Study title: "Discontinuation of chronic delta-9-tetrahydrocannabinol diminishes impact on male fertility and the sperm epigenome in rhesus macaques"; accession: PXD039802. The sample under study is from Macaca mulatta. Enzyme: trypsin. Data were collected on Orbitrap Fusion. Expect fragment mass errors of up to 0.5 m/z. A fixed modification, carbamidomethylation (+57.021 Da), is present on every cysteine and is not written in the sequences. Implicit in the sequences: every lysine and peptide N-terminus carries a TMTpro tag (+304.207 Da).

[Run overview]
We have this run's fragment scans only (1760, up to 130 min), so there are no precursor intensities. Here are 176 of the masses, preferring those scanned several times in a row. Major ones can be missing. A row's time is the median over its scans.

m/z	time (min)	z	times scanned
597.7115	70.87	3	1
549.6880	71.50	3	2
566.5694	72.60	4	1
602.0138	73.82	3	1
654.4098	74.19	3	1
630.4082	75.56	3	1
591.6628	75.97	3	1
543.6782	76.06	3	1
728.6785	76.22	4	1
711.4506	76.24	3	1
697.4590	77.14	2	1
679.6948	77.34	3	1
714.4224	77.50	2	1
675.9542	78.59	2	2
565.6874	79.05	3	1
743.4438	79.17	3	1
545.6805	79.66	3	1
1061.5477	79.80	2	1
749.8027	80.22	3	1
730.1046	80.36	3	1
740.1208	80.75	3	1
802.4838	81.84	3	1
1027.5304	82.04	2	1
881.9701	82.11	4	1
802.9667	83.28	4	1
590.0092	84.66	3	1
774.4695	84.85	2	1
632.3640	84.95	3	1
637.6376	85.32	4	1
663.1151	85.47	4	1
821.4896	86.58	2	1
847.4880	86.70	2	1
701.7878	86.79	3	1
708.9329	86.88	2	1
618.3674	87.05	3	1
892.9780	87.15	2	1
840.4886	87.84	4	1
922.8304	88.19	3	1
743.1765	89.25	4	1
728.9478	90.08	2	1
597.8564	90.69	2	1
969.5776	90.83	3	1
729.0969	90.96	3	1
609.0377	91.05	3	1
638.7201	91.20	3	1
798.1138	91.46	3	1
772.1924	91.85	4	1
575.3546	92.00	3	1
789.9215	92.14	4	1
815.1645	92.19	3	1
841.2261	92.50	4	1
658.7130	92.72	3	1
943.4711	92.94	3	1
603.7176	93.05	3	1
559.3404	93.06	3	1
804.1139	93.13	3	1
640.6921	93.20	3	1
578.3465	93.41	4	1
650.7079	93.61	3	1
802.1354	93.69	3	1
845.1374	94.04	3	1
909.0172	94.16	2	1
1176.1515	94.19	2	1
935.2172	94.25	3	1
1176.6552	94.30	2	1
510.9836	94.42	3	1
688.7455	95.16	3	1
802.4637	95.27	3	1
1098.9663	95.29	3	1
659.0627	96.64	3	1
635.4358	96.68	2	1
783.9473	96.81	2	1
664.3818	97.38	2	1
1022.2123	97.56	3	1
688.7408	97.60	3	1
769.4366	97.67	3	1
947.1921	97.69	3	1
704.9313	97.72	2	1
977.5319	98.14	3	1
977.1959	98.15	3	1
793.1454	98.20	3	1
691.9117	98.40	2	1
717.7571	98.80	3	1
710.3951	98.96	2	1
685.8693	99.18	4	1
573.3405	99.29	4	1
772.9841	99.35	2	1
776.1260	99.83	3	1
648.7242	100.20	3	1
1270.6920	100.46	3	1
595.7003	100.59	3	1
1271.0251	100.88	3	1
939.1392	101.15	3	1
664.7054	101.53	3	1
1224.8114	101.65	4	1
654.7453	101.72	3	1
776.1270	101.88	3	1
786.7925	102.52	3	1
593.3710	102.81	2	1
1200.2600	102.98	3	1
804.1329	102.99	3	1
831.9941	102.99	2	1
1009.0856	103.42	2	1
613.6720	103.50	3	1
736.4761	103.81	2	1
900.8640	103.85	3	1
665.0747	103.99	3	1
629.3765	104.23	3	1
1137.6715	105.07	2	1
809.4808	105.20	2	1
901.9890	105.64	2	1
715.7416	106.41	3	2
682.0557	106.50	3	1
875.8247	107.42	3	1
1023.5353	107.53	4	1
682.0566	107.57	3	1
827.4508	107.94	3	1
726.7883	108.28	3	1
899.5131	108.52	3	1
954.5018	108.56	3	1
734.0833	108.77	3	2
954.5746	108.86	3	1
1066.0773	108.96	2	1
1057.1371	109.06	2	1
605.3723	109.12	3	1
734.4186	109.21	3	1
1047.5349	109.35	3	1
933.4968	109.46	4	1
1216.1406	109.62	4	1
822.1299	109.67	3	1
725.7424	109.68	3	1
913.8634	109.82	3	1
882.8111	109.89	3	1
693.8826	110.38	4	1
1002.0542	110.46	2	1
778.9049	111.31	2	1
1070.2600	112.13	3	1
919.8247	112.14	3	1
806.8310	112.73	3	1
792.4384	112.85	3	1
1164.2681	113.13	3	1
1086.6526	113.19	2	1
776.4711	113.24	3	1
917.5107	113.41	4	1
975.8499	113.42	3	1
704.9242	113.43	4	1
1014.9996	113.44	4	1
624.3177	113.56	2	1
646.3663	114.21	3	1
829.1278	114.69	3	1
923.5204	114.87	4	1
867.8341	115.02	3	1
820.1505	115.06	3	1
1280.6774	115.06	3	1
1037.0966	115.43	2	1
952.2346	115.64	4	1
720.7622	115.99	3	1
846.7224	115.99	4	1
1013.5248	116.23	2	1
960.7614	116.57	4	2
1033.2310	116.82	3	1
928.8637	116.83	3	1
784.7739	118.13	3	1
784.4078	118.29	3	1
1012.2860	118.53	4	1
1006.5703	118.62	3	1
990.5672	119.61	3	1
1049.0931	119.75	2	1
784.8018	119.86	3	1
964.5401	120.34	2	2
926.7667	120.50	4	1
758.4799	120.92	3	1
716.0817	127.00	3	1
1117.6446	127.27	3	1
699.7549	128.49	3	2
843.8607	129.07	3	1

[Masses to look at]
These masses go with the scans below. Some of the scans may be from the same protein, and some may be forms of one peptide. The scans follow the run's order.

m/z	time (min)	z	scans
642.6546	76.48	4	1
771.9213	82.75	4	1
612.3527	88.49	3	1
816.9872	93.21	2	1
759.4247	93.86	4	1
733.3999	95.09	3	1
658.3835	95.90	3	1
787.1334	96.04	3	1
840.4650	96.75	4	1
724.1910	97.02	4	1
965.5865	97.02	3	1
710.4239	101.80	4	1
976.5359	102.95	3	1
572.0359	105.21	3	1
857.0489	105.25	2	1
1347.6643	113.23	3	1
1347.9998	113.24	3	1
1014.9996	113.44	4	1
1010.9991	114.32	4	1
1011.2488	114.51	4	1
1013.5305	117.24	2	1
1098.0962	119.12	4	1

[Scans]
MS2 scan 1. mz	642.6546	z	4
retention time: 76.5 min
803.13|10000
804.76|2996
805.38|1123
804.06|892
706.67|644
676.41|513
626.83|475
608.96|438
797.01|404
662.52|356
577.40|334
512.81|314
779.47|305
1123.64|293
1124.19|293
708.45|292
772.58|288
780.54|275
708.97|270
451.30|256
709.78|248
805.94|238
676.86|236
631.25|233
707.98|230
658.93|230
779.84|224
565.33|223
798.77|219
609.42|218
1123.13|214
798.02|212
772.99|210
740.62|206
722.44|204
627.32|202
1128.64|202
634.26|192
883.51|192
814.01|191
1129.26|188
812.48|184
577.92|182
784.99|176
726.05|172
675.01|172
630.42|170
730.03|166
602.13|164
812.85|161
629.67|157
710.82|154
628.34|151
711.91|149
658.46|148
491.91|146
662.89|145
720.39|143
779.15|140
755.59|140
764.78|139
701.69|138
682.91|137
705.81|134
Proposed sequence: SKAEEVVSFVKK
Confidence: 0.90
Source protein: FUN14 domain-containing protein 2 (FUNDC2, Q7YRC0)
Fragment ions:
  676.41 b7++
  626.83 b6++
  772.58 y8++
  451.30 y1
  707.98 y7++

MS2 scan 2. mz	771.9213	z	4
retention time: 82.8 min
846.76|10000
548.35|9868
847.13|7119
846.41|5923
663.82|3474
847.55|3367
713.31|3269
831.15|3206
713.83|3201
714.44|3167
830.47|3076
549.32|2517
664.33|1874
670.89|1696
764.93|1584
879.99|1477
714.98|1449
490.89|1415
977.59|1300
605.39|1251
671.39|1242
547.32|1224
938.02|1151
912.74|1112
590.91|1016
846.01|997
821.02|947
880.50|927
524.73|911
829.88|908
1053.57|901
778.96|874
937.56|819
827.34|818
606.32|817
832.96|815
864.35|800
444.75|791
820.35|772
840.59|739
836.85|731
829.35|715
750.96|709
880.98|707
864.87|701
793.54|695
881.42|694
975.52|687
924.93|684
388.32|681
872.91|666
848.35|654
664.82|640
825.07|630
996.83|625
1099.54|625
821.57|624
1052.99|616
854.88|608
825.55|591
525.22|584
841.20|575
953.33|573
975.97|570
Proposed sequence: YHLGLCYDVMTSCSLKPK
Confidence: 0.99
Source protein: Prostate and testis expressed 2 (PATE2, A0A1D5QFY0)
Fragment ions:
  846.76 b16+++
  548.35 y2
  663.82 b8++
  713.31 b9++
  830.47 y9++
  549.32 y2 iso1
  670.89 y6++
  764.93 y8++ or y14-H2O+++
  879.99 y10++
  490.89 y3++
  605.39 b2
  938.02 y11++
  590.91 y5++
  524.73 b6++
  829.88 b11++
  778.96 b10++
  444.75 b5++
  388.32 b4++
  1052.99 b15++

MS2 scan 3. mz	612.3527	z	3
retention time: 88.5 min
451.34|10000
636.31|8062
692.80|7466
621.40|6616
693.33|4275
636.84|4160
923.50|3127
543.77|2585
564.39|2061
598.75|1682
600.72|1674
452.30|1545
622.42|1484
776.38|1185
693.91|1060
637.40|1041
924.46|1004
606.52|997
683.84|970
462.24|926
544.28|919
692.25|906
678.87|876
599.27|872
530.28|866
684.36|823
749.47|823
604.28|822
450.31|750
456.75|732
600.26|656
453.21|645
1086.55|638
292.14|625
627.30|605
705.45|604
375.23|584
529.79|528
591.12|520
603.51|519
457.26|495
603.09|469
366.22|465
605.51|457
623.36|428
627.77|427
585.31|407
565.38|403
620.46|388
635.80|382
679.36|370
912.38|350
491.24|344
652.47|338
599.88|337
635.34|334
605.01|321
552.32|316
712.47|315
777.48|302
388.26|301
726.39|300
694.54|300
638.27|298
Proposed sequence: WLTAM[Oxidation]YQGLK
Confidence: 0.99
Source protein: Ectonucleotide pyrophosphatase/phosphodiesterase family member 3 (EGK_15350, G7MQD3)
Fragment ions:
  451.34 y1
  636.31 b8++
  692.80 b9++
  621.40 y3
  923.50 b5
  543.77 b6++
  564.39 y2
  598.75 b7-H2O++
  452.30 y1 iso1
  622.42 y3 iso1
  776.38 b4
  924.46 b5 iso1
  606.52 precursor-H2O+++
  683.84 b9-H2O++
  462.24 b5++
  530.28 y6++
  749.47 y4
  604.28 b2
  456.75 y5++
  1086.55 b6
  627.30 b8-H2O++
  705.45 b3
  375.23 y4++
  565.38 y2 iso1
  491.24 b1
  777.48 b4 iso1

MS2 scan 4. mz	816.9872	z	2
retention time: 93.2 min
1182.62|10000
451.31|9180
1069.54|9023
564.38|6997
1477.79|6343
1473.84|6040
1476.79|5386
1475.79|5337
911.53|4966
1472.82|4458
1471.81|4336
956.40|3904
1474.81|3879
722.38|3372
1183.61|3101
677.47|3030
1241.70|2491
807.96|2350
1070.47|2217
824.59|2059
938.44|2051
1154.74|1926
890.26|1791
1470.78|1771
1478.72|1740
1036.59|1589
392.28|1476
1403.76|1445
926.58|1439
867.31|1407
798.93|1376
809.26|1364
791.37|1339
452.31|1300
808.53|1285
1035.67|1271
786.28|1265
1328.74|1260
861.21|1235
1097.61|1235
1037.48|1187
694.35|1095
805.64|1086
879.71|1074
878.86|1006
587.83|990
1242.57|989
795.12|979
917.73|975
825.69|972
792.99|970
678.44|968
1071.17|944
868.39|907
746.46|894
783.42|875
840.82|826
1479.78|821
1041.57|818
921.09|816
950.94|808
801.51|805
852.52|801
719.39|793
Proposed sequence: SSGWSFIIK
Confidence: 0.99
Source protein: Complement component C7 (C7, A0A1D5Q0A8)
Fragment ions:
  1182.62 b8
  451.31 y1 or a2
  1069.54 b7
  564.38 y2
  911.53 y5
  956.40 b6
  722.38 b4
  1183.61 b8 iso1
  677.47 y3
  1241.70 y8
  807.96 precursor-H2O++
  1070.47 b7 iso1
  824.59 y4
  938.44 b6-H2O
  1154.74 y7
  392.28 b1
  809.26 b5
  791.37 b5-H2O
  1097.61 y6
  694.35 a4
  1242.57 y8 iso1
  825.69 y4 iso1
  678.44 y3 iso1
  1041.57 a7

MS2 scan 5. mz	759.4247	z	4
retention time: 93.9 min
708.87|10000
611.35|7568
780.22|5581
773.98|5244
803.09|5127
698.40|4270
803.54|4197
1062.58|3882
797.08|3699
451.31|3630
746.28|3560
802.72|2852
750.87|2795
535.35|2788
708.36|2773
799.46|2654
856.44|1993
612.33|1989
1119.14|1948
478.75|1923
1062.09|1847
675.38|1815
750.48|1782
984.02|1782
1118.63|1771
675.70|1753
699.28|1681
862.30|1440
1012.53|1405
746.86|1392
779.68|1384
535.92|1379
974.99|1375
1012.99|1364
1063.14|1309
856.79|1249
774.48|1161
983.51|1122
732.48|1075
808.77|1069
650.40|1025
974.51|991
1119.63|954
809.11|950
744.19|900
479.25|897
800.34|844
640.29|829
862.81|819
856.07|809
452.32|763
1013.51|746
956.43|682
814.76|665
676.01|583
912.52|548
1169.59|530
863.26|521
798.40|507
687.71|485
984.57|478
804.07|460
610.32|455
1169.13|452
Proposed sequence: HIANTDIPIPTHYFVVLTSCK
Confidence: 0.99
Source protein: Ectonucleotide pyrophosphatase/phosphodiesterase family member 3 (EGK_15350, G7MQD3)
Fragment ions:
  611.35 y2
  698.40 y3
  1062.58 b16++
  451.31 y1
  746.28 b17+++
  535.35 b7++
  799.46 y4
  612.33 y2 iso1
  478.75 b6++
  984.02 y14++
  1118.63 b17++
  699.28 y3 iso1
  1012.53 b15++
  779.68 y10++
  800.34 y4 iso1
  640.29 b9++
  452.32 y1 iso1
  956.43 b6
  912.52 y5
  1169.13 b18++

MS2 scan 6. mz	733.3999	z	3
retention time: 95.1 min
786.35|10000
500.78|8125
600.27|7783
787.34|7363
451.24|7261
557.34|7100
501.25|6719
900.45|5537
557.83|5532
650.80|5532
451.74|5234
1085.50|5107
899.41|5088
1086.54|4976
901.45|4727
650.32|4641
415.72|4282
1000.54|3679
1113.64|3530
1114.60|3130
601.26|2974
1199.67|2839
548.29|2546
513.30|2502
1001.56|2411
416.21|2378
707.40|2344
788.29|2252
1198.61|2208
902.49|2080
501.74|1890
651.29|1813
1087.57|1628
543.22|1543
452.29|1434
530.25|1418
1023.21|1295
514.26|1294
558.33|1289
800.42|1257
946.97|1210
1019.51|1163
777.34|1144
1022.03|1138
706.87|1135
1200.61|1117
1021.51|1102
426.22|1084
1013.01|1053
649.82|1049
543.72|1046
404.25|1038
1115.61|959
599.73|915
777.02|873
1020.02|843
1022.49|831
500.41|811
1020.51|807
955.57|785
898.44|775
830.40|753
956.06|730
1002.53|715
Proposed sequence: VGSPNAAVLWLWSSHNR
Confidence: 0.99
Source protein: Sulfhydryl oxidase (QSOX1, H9YYW9)
Fragment ions:
  786.35 y6
  500.78 b8++
  600.27 y5
  557.34 b9++
  650.80 b10++
  1085.50 y8
  899.41 y7
  1000.54 b8
  1113.64 b9
  1114.60 b9 iso1
  601.26 y5 iso1
  548.29 b3
  513.30 y4
  1001.56 b8 iso1
  707.40 b11++
  1198.61 y9
  543.22 y8++
  530.25 b3-H2O
  800.42 b12++
  777.34 y13++
  426.22 y3
  1013.01 b16++
  649.82 y10++
  404.25 b1
  599.73 y9++
  955.57 b15++
  898.44 y16++
  830.40 b6

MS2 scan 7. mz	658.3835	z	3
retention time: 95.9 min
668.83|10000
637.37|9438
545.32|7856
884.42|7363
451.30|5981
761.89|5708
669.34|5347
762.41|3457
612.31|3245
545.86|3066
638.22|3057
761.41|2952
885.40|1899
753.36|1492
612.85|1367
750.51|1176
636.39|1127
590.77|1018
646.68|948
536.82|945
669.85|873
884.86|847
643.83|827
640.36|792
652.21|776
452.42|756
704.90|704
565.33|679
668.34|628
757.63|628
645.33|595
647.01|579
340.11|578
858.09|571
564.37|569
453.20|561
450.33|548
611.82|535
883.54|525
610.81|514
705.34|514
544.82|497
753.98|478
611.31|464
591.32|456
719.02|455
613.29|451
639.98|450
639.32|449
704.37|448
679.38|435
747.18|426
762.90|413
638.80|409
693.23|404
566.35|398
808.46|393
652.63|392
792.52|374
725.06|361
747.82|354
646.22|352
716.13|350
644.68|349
Proposed sequence: TAYLMPNQLWK
Confidence: 0.98
Source protein: Uncharacterized protein (A0A5F7ZX84)
Fragment ions:
  668.83 b9++
  637.37 y2
  545.32 y6++
  884.42 b5
  451.30 y1
  761.89 b10++
  612.31 a3 or b8++
  638.22 y2 iso1
  753.36 b4
  750.51 y3
  640.36 b3
  452.42 y1 iso1
  610.81 y7++

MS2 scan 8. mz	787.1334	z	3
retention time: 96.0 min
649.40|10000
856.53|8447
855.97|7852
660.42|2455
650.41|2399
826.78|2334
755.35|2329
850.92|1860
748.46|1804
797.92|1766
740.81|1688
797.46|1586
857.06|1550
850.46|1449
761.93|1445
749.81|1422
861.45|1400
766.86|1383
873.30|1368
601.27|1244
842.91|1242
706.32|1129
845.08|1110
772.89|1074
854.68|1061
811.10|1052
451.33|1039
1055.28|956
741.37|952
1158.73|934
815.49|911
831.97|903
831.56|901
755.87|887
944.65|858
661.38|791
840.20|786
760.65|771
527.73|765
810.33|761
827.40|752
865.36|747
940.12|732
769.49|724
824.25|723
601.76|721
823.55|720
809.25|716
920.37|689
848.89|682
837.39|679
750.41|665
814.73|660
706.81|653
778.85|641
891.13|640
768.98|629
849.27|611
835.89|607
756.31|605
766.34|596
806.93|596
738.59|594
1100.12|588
Proposed sequence: LLEPHCFPLSLVPTK
Confidence: 0.99
Source protein: Complement component C7 (C7, A0A1D5Q0A8)
Fragment ions:
  649.40 y3
  855.97 b12++
  660.42 b3
  650.41 y3 iso1
  850.92 y12++
  748.46 y4
  797.46 b11-H2O++
  749.81 b10++
  861.45 y5
  601.27 b7++
  706.32 b9++
  451.33 y1
  1158.73 y8
  661.38 b3 iso1
  527.73 b6++

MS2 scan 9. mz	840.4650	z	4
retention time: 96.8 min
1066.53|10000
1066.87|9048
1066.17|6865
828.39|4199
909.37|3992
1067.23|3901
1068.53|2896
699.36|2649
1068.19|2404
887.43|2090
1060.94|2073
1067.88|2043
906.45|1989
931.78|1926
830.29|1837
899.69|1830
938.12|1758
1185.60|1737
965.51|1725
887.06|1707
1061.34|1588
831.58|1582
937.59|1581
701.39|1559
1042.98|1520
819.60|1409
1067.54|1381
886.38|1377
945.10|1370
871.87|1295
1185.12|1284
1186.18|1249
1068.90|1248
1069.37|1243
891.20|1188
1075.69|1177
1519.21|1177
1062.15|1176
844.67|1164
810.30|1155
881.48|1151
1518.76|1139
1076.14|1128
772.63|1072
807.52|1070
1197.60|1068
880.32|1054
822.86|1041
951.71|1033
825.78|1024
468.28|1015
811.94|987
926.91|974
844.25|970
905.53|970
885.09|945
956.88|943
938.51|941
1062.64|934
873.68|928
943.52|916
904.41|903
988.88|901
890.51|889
Proposed sequence: YVWLVYEQARPLKCDEPILSNR with an M+1 precursor
Confidence: 0.60
Competing matches: YVWLVYEQ[Deamidated]ARPLKCDEPILSNR (prob. 0.40)
The extra dalton could be deamidation or an isotope peak.
Source protein: Phosphatidylethanolamine-binding protein 1 (PEBP1, A0A1D5QFC1)
Fragment ions (first sequence):
  828.39 y7
  699.36 y6
  965.51 b5
  831.58 y18+++
  810.30 y7-H2O
  1518.76 y10-NH3
  1197.60 y17++
  951.71 y13++
  468.28 b1
  873.68 y12++
  943.52 y8

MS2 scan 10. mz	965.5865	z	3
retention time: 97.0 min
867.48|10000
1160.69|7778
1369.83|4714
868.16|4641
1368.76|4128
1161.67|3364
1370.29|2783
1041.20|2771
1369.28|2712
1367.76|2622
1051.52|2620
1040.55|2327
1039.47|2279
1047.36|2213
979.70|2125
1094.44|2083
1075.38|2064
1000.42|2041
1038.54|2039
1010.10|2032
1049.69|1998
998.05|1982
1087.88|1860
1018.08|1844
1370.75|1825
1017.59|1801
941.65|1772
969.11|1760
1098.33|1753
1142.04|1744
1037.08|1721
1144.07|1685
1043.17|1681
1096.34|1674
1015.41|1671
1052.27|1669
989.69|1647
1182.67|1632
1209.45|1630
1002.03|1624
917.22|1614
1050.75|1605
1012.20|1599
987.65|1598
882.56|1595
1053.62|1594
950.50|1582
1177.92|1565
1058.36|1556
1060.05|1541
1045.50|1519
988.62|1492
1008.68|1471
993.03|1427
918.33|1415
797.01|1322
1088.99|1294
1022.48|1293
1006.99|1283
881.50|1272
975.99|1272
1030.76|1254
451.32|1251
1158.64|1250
Proposed sequence: LITINQQWKPIEELQK with an M+1 precursor
Confidence: 0.95
Competing matches: LITIN[Deamidated]QQWKPIEELQK (prob. 0.05)
The extra dalton could be deamidation or an isotope peak.
Source protein: Chromosome 15 open reading frame 48 (A0A1D5RBT1)
Fragment ions (first sequence):
  867.48 b9++
  1160.69 y7
  1161.67 y7 iso1
  1075.38 y12++
  1018.08 y11++
  1037.08 b12++
  987.65 b6
  950.50 y5
  797.01 y8++
  451.32 y1

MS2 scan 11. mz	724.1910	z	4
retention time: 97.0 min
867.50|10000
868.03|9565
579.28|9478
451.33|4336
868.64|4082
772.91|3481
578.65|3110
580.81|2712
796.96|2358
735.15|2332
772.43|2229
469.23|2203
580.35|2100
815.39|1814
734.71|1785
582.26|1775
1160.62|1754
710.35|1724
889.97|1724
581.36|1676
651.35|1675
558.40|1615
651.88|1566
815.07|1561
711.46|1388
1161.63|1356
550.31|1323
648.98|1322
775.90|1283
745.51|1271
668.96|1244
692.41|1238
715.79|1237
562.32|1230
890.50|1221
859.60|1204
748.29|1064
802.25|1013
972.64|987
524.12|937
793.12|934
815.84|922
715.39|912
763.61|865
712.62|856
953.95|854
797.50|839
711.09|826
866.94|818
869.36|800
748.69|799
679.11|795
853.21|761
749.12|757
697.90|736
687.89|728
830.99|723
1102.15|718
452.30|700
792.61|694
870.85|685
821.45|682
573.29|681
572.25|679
Proposed sequence: LITINQQWKPIEELQK
Confidence: 0.99
Source protein: Chromosome 15 open reading frame 48 (A0A1D5RBT1)
Fragment ions:
  867.50 b9++
  579.28 y2
  451.33 y1
  580.81 y7++
  796.96 y8++
  580.35 y2 iso1
  1160.62 y7
  889.97 y9++
  651.35 b8++
  1161.63 y7 iso1
  745.51 b4
  692.41 y3
  562.32 y2-NH3
  859.60 b5
  972.64 b11++
  953.95 y10++
  679.11 y11+++
  452.30 y1 iso1
  821.45 y4

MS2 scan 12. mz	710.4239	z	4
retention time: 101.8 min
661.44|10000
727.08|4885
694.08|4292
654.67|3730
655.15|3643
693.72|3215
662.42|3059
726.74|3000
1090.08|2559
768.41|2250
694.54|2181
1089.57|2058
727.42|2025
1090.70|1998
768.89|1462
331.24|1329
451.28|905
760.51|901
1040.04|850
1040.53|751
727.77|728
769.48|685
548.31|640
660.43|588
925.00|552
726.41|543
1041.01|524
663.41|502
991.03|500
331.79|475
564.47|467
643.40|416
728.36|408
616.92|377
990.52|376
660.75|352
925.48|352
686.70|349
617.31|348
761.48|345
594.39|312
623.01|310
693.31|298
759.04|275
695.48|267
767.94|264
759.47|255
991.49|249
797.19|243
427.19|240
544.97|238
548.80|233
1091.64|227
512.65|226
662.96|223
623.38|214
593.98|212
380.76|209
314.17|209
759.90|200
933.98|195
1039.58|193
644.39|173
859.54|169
Proposed sequence: TCPKPDDLPFSIVVPLK
Confidence: 0.99
Source protein: Beta-2-glycoprotein 1 (APOH, F6UM69)
Fragment ions:
  661.44 y3
  654.67 b6++
  662.42 y3 iso1
  1090.08 b14++
  768.41 b8++
  331.24 y3++
  451.28 y1
  760.51 y4
  1040.04 b13++
  564.47 y2
  990.52 b12++
  761.48 y4 iso1
  859.54 y5

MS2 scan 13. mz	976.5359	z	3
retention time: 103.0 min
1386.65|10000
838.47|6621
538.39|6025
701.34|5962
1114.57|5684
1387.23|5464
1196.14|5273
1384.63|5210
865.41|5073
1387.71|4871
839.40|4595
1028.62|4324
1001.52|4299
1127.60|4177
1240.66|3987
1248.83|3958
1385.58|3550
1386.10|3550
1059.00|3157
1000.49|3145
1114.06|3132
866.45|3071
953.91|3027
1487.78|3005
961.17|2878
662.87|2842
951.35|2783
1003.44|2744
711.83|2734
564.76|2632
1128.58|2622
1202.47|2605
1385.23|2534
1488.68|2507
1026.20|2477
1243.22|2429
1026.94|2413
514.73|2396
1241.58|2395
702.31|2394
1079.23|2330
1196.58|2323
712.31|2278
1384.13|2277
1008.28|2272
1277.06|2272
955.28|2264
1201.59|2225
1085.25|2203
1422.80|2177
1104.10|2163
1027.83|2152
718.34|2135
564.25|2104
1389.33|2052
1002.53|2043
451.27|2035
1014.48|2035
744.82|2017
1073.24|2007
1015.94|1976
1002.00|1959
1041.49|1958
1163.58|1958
Proposed sequence: AVENFYVLTVTGQSLYHYSK
Confidence: 0.99
Source protein: Prostate and testis expressed 2 (PATE2, A0A1D5QFY0)
Fragment ions:
  1386.65 y9
  838.47 y4
  538.39 y2
  701.34 y3
  1114.57 y6
  865.41 b5
  839.40 y4 iso1
  1028.62 b6
  1001.52 y5
  1127.60 b7
  1240.66 b8
  1114.06 b17++
  866.45 b5 iso1
  1487.78 y10
  1128.58 b7 iso1
  1488.68 y10 iso1
  1241.58 b8 iso1
  702.31 y3 iso1
  1277.06 y19++
  1201.59 y7
  1422.80 b10-H2O
  718.34 b4
  451.27 y1
  744.82 y10++

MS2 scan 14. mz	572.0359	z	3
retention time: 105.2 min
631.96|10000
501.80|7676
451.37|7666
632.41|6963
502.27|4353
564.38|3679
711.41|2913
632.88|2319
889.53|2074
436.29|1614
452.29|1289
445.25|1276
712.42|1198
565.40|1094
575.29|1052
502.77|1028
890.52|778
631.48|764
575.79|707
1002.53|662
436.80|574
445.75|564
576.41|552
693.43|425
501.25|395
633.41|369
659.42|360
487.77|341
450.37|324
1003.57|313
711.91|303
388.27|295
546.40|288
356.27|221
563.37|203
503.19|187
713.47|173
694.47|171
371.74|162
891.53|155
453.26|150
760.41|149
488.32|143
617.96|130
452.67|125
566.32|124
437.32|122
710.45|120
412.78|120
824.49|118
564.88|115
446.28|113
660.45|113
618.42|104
Proposed sequence: ALGITEIFIK with an M+1 precursor
Confidence: 0.99
Source protein: Neuroserpin (SERPINI1, F6V360)
Fragment ions:
  631.96 b9++
  501.80 b7++
  451.37 y1
  564.38 y2
  711.41 y3
  889.53 b6
  436.29 b6-H2O++
  452.29 y1 iso1
  445.25 b6++
  575.29 b8++
  890.52 b6 iso1
  1002.53 b7
  693.43 y3-H2O
  659.42 b4
  1003.57 b7 iso1
  356.27 y3++
  694.47 y3-H2O iso1
  660.45 b4 iso1

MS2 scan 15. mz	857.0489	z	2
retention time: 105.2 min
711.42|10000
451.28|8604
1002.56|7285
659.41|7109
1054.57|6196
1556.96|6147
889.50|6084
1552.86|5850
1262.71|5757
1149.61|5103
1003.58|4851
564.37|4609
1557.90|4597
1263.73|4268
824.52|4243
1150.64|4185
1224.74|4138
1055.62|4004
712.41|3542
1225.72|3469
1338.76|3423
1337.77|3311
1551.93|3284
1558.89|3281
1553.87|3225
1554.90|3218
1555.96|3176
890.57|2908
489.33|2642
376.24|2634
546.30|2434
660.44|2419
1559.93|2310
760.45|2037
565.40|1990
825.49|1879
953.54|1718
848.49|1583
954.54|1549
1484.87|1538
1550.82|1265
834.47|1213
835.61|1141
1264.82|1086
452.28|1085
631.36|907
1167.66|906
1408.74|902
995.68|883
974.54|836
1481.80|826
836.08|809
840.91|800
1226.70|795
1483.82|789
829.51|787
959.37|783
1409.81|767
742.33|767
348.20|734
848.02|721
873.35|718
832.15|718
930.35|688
Proposed sequence: ALGITEIFIK
Confidence: 0.99
Source protein: Neuroserpin (SERPINI1, F6V360)
Fragment ions:
  711.42 y3
  451.28 y1
  1002.56 b7
  659.41 b4
  1054.57 y6
  889.50 b6
  1262.71 b9
  1149.61 b8
  1003.58 b7 iso1
  564.37 y2
  1263.73 b9 iso1
  824.52 y4
  1150.64 b8 iso1
  1224.74 y8
  1055.62 y6 iso1
  712.41 y3 iso1
  1225.72 y8 iso1
  1338.76 y9 iso1
  1337.77 y9
  890.57 b6 iso1
  489.33 b2
  376.24 b1
  546.30 b3
  660.44 b4 iso1
  760.45 b5
  565.40 y2 iso1
  825.49 y4 iso1
  953.54 y5
  452.28 y1 iso1
  631.36 a4
  1167.66 y7
  974.54 a7
  742.33 b5-H2O
  348.20 a1
  848.02 precursor-H2O++

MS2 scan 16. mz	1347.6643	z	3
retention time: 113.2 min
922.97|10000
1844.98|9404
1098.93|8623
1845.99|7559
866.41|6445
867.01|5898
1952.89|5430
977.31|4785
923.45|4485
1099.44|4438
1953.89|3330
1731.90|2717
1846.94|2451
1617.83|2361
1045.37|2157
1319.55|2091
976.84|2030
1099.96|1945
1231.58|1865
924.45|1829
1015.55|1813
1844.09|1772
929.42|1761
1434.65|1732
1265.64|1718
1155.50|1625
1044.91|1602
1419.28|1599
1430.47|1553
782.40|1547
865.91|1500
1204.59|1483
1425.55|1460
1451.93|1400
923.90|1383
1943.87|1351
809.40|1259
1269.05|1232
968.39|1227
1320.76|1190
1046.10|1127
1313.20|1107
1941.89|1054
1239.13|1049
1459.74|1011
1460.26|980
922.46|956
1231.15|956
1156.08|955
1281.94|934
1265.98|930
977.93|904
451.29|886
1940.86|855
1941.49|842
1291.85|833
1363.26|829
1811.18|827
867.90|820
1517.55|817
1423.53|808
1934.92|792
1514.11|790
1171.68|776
Proposed sequence: DYKPTCMLNIPFPCNFDDFQFCGNK
Confidence: 0.99
Source protein: ADAM metallopeptidase domain 7 (ADAM7, A0A5K1VF20)
Fragment ions:
  922.97 b10++
  1844.98 b10
  1098.93 y15++
  1845.99 b10 iso1
  866.41 b9++
  1952.89 y13
  977.31 y13++
  1953.89 y13 iso1
  1731.90 b9
  1617.83 b8
  1045.37 b12++
  1319.55 y8
  1015.55 b3
  929.42 y5
  1434.65 y9
  1155.50 y16++
  1419.28 b18++
  782.40 y4
  1204.59 y7
  809.40 b8++
  1269.05 y18++
  451.29 y1
  1811.18 y24++
  1934.92 y13-H2O
  1514.11 y22++

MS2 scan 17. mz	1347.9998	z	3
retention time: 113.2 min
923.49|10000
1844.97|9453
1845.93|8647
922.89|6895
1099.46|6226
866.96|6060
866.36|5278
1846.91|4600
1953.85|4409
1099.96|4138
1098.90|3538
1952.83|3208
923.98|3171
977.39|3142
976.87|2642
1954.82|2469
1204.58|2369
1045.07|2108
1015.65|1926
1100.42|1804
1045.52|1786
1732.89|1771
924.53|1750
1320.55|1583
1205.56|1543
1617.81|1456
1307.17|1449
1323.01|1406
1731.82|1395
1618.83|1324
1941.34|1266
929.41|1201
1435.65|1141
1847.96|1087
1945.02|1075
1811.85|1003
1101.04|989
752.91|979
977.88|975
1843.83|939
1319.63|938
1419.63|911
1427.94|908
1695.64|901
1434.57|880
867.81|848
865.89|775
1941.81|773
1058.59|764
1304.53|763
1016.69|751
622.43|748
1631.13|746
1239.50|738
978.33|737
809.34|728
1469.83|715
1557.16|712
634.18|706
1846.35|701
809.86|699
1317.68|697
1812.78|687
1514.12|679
Proposed sequence: DYKPTCMLNIPFPCNFDDFQ[Deamidated]FCGNK
Confidence: 0.35
Competing matches: DYKPTCMLN[Deamidated]IPFPCNFDDFQFCGNK (prob. 0.30); DYKPTCMLNIPFPCN[Deamidated]FDDFQFCGNK (prob. 0.15); DYKPTCMLNIPFPCNFDDFQFCGNK with an M+1 precursor (prob. 0.10)
Source protein: ADAM metallopeptidase domain 7 (ADAM7, A0A5K1VF20)
Fragment ions (first sequence):
  923.49 b10++
  1844.97 b10
  1845.93 b10 iso1
  1099.46 y15++
  866.36 b9++
  1953.85 y13
  977.39 y13++
  1954.82 y13 iso1
  1045.07 b12++
  1015.65 b3
  1732.89 b9 iso1
  1320.55 y8
  1205.56 y7
  1617.81 b8
  1731.82 b9
  1618.83 b8 iso1
  1435.65 y9
  1811.85 y24++
  752.91 b7++
  1419.63 b18++
  1058.59 y6
  1016.69 b3 iso1
  622.43 y3
  809.34 b8++
  1557.16 b20++
  1514.12 y22++

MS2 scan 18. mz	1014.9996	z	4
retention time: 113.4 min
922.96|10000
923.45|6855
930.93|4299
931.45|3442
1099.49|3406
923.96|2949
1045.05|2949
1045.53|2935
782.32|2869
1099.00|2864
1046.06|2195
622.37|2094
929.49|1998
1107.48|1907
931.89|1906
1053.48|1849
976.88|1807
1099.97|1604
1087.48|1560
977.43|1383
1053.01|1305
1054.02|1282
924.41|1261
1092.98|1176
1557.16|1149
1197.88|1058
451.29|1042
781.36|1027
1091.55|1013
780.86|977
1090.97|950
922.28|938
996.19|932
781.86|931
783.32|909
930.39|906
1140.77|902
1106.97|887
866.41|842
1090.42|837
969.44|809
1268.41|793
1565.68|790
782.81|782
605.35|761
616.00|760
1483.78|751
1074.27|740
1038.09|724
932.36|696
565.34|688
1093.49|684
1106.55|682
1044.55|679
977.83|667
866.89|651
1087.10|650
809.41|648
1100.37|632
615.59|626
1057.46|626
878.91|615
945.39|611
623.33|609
Relative to scan 16, the neutral mass is about 16.00 Da heavier. Recurring here: that scan's y1, y4, y5 and y13++. Shifted by that mass, divided by the ion's charge: scan 16's b10++ to 930.93, b12++ to 1053.48.
Proposed sequence: DYKPTCM[Oxidation]LNIPFPCNFDDFQFCGNK
Confidence: 0.90
Source protein: ADAM metallopeptidase domain 7 (ADAM7, A0A5K1VF20)
Fragment ions:
  930.93 b10++
  1099.49 y15++
  782.32 y4
  622.37 y3
  929.49 y5
  1053.48 b12++
  976.88 y13++
  451.29 y1
  930.39 y5 iso1
  605.35 y3-NH3
  1057.46 y6
  623.33 y3 iso1

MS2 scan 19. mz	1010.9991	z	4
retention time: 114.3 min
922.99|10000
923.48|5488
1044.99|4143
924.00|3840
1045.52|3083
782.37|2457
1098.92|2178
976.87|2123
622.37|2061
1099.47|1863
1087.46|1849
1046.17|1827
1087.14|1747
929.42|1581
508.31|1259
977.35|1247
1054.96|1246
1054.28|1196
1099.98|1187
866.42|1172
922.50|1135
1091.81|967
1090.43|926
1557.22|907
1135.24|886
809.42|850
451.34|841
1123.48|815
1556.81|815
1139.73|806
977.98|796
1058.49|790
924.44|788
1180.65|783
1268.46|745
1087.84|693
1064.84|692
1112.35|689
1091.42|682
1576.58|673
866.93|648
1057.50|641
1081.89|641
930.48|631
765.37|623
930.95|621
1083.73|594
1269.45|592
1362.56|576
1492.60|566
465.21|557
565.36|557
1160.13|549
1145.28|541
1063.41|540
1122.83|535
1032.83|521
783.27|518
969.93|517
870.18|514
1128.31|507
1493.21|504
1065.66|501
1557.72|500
The same neutral mass as scan 16, at another charge. Recurring here: scan 16's b9++, b10++, b12++, y1, y4, y5, y13++ and y15++.
Proposed sequence: DYKPTCMLNIPFPCNFDDFQFCGNK
Confidence: 0.99
Source protein: ADAM metallopeptidase domain 7 (ADAM7, A0A5K1VF20)
Fragment ions:
  922.99 b10++
  1044.99 b12++
  782.37 y4
  1098.92 y15++
  976.87 y13++
  622.37 y3
  929.42 y5
  508.31 b3++
  866.42 b9++
  1090.43 y15-NH3++ or y15-H2O++
  1557.22 b20++
  809.42 b8++
  451.34 y1
  1057.50 y6
  930.48 y5 iso1
  765.37 y4-NH3
  1492.60 b19++
  465.21 y5++
  565.36 y2
  783.27 y4 iso1

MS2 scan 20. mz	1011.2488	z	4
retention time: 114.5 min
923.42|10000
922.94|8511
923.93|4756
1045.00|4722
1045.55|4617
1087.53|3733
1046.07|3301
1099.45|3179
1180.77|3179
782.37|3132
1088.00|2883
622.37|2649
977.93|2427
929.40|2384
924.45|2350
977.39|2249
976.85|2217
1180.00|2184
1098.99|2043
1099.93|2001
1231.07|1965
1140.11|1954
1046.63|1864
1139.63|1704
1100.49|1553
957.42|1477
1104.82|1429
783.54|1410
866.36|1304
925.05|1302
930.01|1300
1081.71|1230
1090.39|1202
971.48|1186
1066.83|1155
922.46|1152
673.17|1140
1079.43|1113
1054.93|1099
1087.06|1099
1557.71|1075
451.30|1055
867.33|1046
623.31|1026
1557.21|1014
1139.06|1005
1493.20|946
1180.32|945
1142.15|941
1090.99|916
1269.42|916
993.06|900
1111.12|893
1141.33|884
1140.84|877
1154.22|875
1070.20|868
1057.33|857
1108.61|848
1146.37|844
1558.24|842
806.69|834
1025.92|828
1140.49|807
Against scan 16, this peptide measures about 1.00 Da heavier. The peaks in common include that scan's b9++, b10++, b12++, y1, y4, y5, y13++ and y18++.
Proposed sequence: DYKPTCMLNIPFPCN[Deamidated]FDDFQFCGNK
Confidence: 0.85
Source protein: ADAM metallopeptidase domain 7 (ADAM7, A0A5K1VF20)
Fragment ions:
  923.42 b10++
  1045.00 b12++
  1099.45 y15++
  782.37 y4
  622.37 y3
  929.40 y5
  977.39 y13++
  1231.07 b15++
  783.54 y4 iso1
  866.36 b9++
  971.48 b11++
  1557.71 b20++
  451.30 y1
  623.31 y3 iso1
  1493.20 b19++
  1269.42 y18++
  1057.33 y6

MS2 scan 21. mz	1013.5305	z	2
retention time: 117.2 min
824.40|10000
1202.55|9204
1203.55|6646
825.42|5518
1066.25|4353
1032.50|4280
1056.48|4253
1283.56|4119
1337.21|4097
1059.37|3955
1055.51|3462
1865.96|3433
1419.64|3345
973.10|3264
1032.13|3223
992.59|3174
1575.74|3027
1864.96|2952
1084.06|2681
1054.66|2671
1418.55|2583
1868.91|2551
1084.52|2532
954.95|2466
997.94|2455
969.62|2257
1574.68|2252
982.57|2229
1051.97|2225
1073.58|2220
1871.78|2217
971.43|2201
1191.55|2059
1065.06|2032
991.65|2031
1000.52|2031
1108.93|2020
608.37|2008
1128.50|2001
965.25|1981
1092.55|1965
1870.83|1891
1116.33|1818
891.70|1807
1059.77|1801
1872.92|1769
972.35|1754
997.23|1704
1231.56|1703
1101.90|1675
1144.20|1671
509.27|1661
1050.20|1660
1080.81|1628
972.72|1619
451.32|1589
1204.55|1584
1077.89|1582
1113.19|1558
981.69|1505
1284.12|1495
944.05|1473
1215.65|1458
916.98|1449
Proposed sequence: FGVTDFPSCYLLFR
Confidence: 0.90
Source protein: Sulfhydryl oxidase (QSOX1, H9YYW9)
Fragment ions:
  824.40 b5
  1202.55 y9
  1203.55 y9 iso1
  825.42 b5 iso1
  1055.51 y8
  1418.55 y11
  1574.68 y13
  971.43 b6
  608.37 b3
  509.27 b2

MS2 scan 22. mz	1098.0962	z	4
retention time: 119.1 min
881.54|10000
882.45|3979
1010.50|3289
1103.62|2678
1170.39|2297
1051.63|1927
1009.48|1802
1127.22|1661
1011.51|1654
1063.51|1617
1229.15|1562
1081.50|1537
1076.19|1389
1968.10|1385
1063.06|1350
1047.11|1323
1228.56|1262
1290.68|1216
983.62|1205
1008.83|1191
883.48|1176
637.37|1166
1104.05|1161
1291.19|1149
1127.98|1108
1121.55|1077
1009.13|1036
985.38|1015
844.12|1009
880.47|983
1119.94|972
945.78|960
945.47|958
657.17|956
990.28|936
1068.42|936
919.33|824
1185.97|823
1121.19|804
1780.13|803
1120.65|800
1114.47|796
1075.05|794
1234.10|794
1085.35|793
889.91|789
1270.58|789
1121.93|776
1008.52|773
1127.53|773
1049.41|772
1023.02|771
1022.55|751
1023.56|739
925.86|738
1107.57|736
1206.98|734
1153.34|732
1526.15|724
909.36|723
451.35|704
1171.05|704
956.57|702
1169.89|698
Proposed sequence: SYQLLVVENTVEVAQFINNNPEFLQLAEPFWK with an M+1 precursor
Confidence: 0.30
Competing matches: SYQLLVVENTVEVAQFINN[Deamidated]NPEFLQLAEPFWK (prob. 0.15); SYQLLVVENTVEVAQFIN[Deamidated]NNPEFLQLAEPFWK (prob. 0.15); SYQLLVVEN[Deamidated]TVEVAQFINNNPEFLQLAEPFWK (prob. 0.15)
The extra dalton could be deamidation or an isotope peak.
Source protein: Complement component C7 (C7, A0A1D5Q0A8), if the peptide is right
Fragment ions (first sequence):
  881.54 y4
  882.45 y4 iso1
  1010.50 y5
  1011.51 y5 iso1
  1081.50 y6
  1076.19 y15++
  1063.06 b16++
  1290.68 b20++
  637.37 y2
  1119.94 b17++
  1234.10 b19++
  1270.58 y18++
  1008.52 b6
  1107.57 b7
  451.35 y1

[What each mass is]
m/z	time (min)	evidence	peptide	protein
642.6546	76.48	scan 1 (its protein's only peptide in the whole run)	SKAEEVVSFVKK	FUNDC2 (rests on one peptide)
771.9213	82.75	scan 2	YHLGLCYDVMTSCSLKPK	PATE2
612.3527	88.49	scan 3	WLTAM[Oxidation]YQGLK	Ectonucleotide pyrophosphatase/phosphodiesterase family member 3 (G7MQD3)
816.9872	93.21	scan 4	SSGWSFIIK	Complement component C7 (A0A1D5Q0A8)
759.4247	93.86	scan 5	HIANTDIPIPTHYFVVLTSCK	Ectonucleotide pyrophosphatase/phosphodiesterase family member 3 (G7MQD3)
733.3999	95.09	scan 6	VGSPNAAVLWLWSSHNR	QSOX1
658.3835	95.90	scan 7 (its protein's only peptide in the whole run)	TAYLMPNQLWK	Uncharacterized protein (A0A5F7ZX84) (rests on one peptide)
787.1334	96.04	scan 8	LLEPHCFPLSLVPTK	Complement component C7 (A0A1D5Q0A8)
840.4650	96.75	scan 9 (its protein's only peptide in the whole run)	YVWLVYEQARPLKCDEPILSNR with an M+1 precursor (uncertain)	PEBP1 (rests on one peptide)
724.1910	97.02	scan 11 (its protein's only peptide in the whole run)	LITINQQWKPIEELQK	Chromosome 15 open reading frame 48 (A0A1D5RBT1) (rests on one peptide)
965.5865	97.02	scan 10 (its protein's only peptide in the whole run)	LITINQQWKPIEELQK with an M+1 precursor	Chromosome 15 open reading frame 48 (A0A1D5RBT1) (rests on one peptide)
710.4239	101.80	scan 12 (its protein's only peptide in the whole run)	TCPKPDDLPFSIVVPLK	APOH (rests on one peptide)
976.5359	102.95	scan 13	AVENFYVLTVTGQSLYHYSK	PATE2
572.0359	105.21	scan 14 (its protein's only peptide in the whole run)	ALGITEIFIK with an M+1 precursor	SERPINI1 (rests on one peptide)
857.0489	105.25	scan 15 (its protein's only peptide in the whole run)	ALGITEIFIK	SERPINI1 (rests on one peptide)
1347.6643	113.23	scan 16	DYKPTCMLNIPFPCNFDDFQFCGNK	ADAM7
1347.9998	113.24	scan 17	DYKPTCMLNIPFPCNFDDFQ[Deamidated]FCGNK (modification uncertain)	ADAM7
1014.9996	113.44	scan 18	DYKPTCM[Oxidation]LNIPFPCNFDDFQFCGNK	ADAM7
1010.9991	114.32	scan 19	DYKPTCMLNIPFPCNFDDFQFCGNK	ADAM7
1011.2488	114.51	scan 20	DYKPTCMLNIPFPCN[Deamidated]FDDFQFCGNK	ADAM7
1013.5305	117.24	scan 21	FGVTDFPSCYLLFR	QSOX1
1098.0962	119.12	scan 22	SYQLLVVENTVEVAQFINNNPEFLQLAEPFWK with an M+1 precursor (only a guess)	Complement component C7 (A0A1D5Q0A8), if the peptide is right

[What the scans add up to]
- Scans 2 and 13: 2 peptides of Prostate and testis expressed 2 (PATE2, A0A1D5QFY0). These scans cover residues 54-71 and 75-94 of its 130 residues.
- Scans 3 and 5: 2 peptides of Ectonucleotide pyrophosphatase/phosphodiesterase family member 3 (EGK_15350, G7MQD3). These scans cover residues 256-265 and 767-787 of its 874 residues.
- Scans 4 and 8: 2 peptides of Complement component C7 (C7, A0A1D5Q0A8). These scans cover residues 351-359 and 567-581 of its 855 residues. Scan 22 may belong here too.
- Scans 6 and 21: 2 peptides of Sulfhydryl oxidase (QSOX1, H9YYW9). These scans cover residues 229-242 and 467-483 of its 747 residues.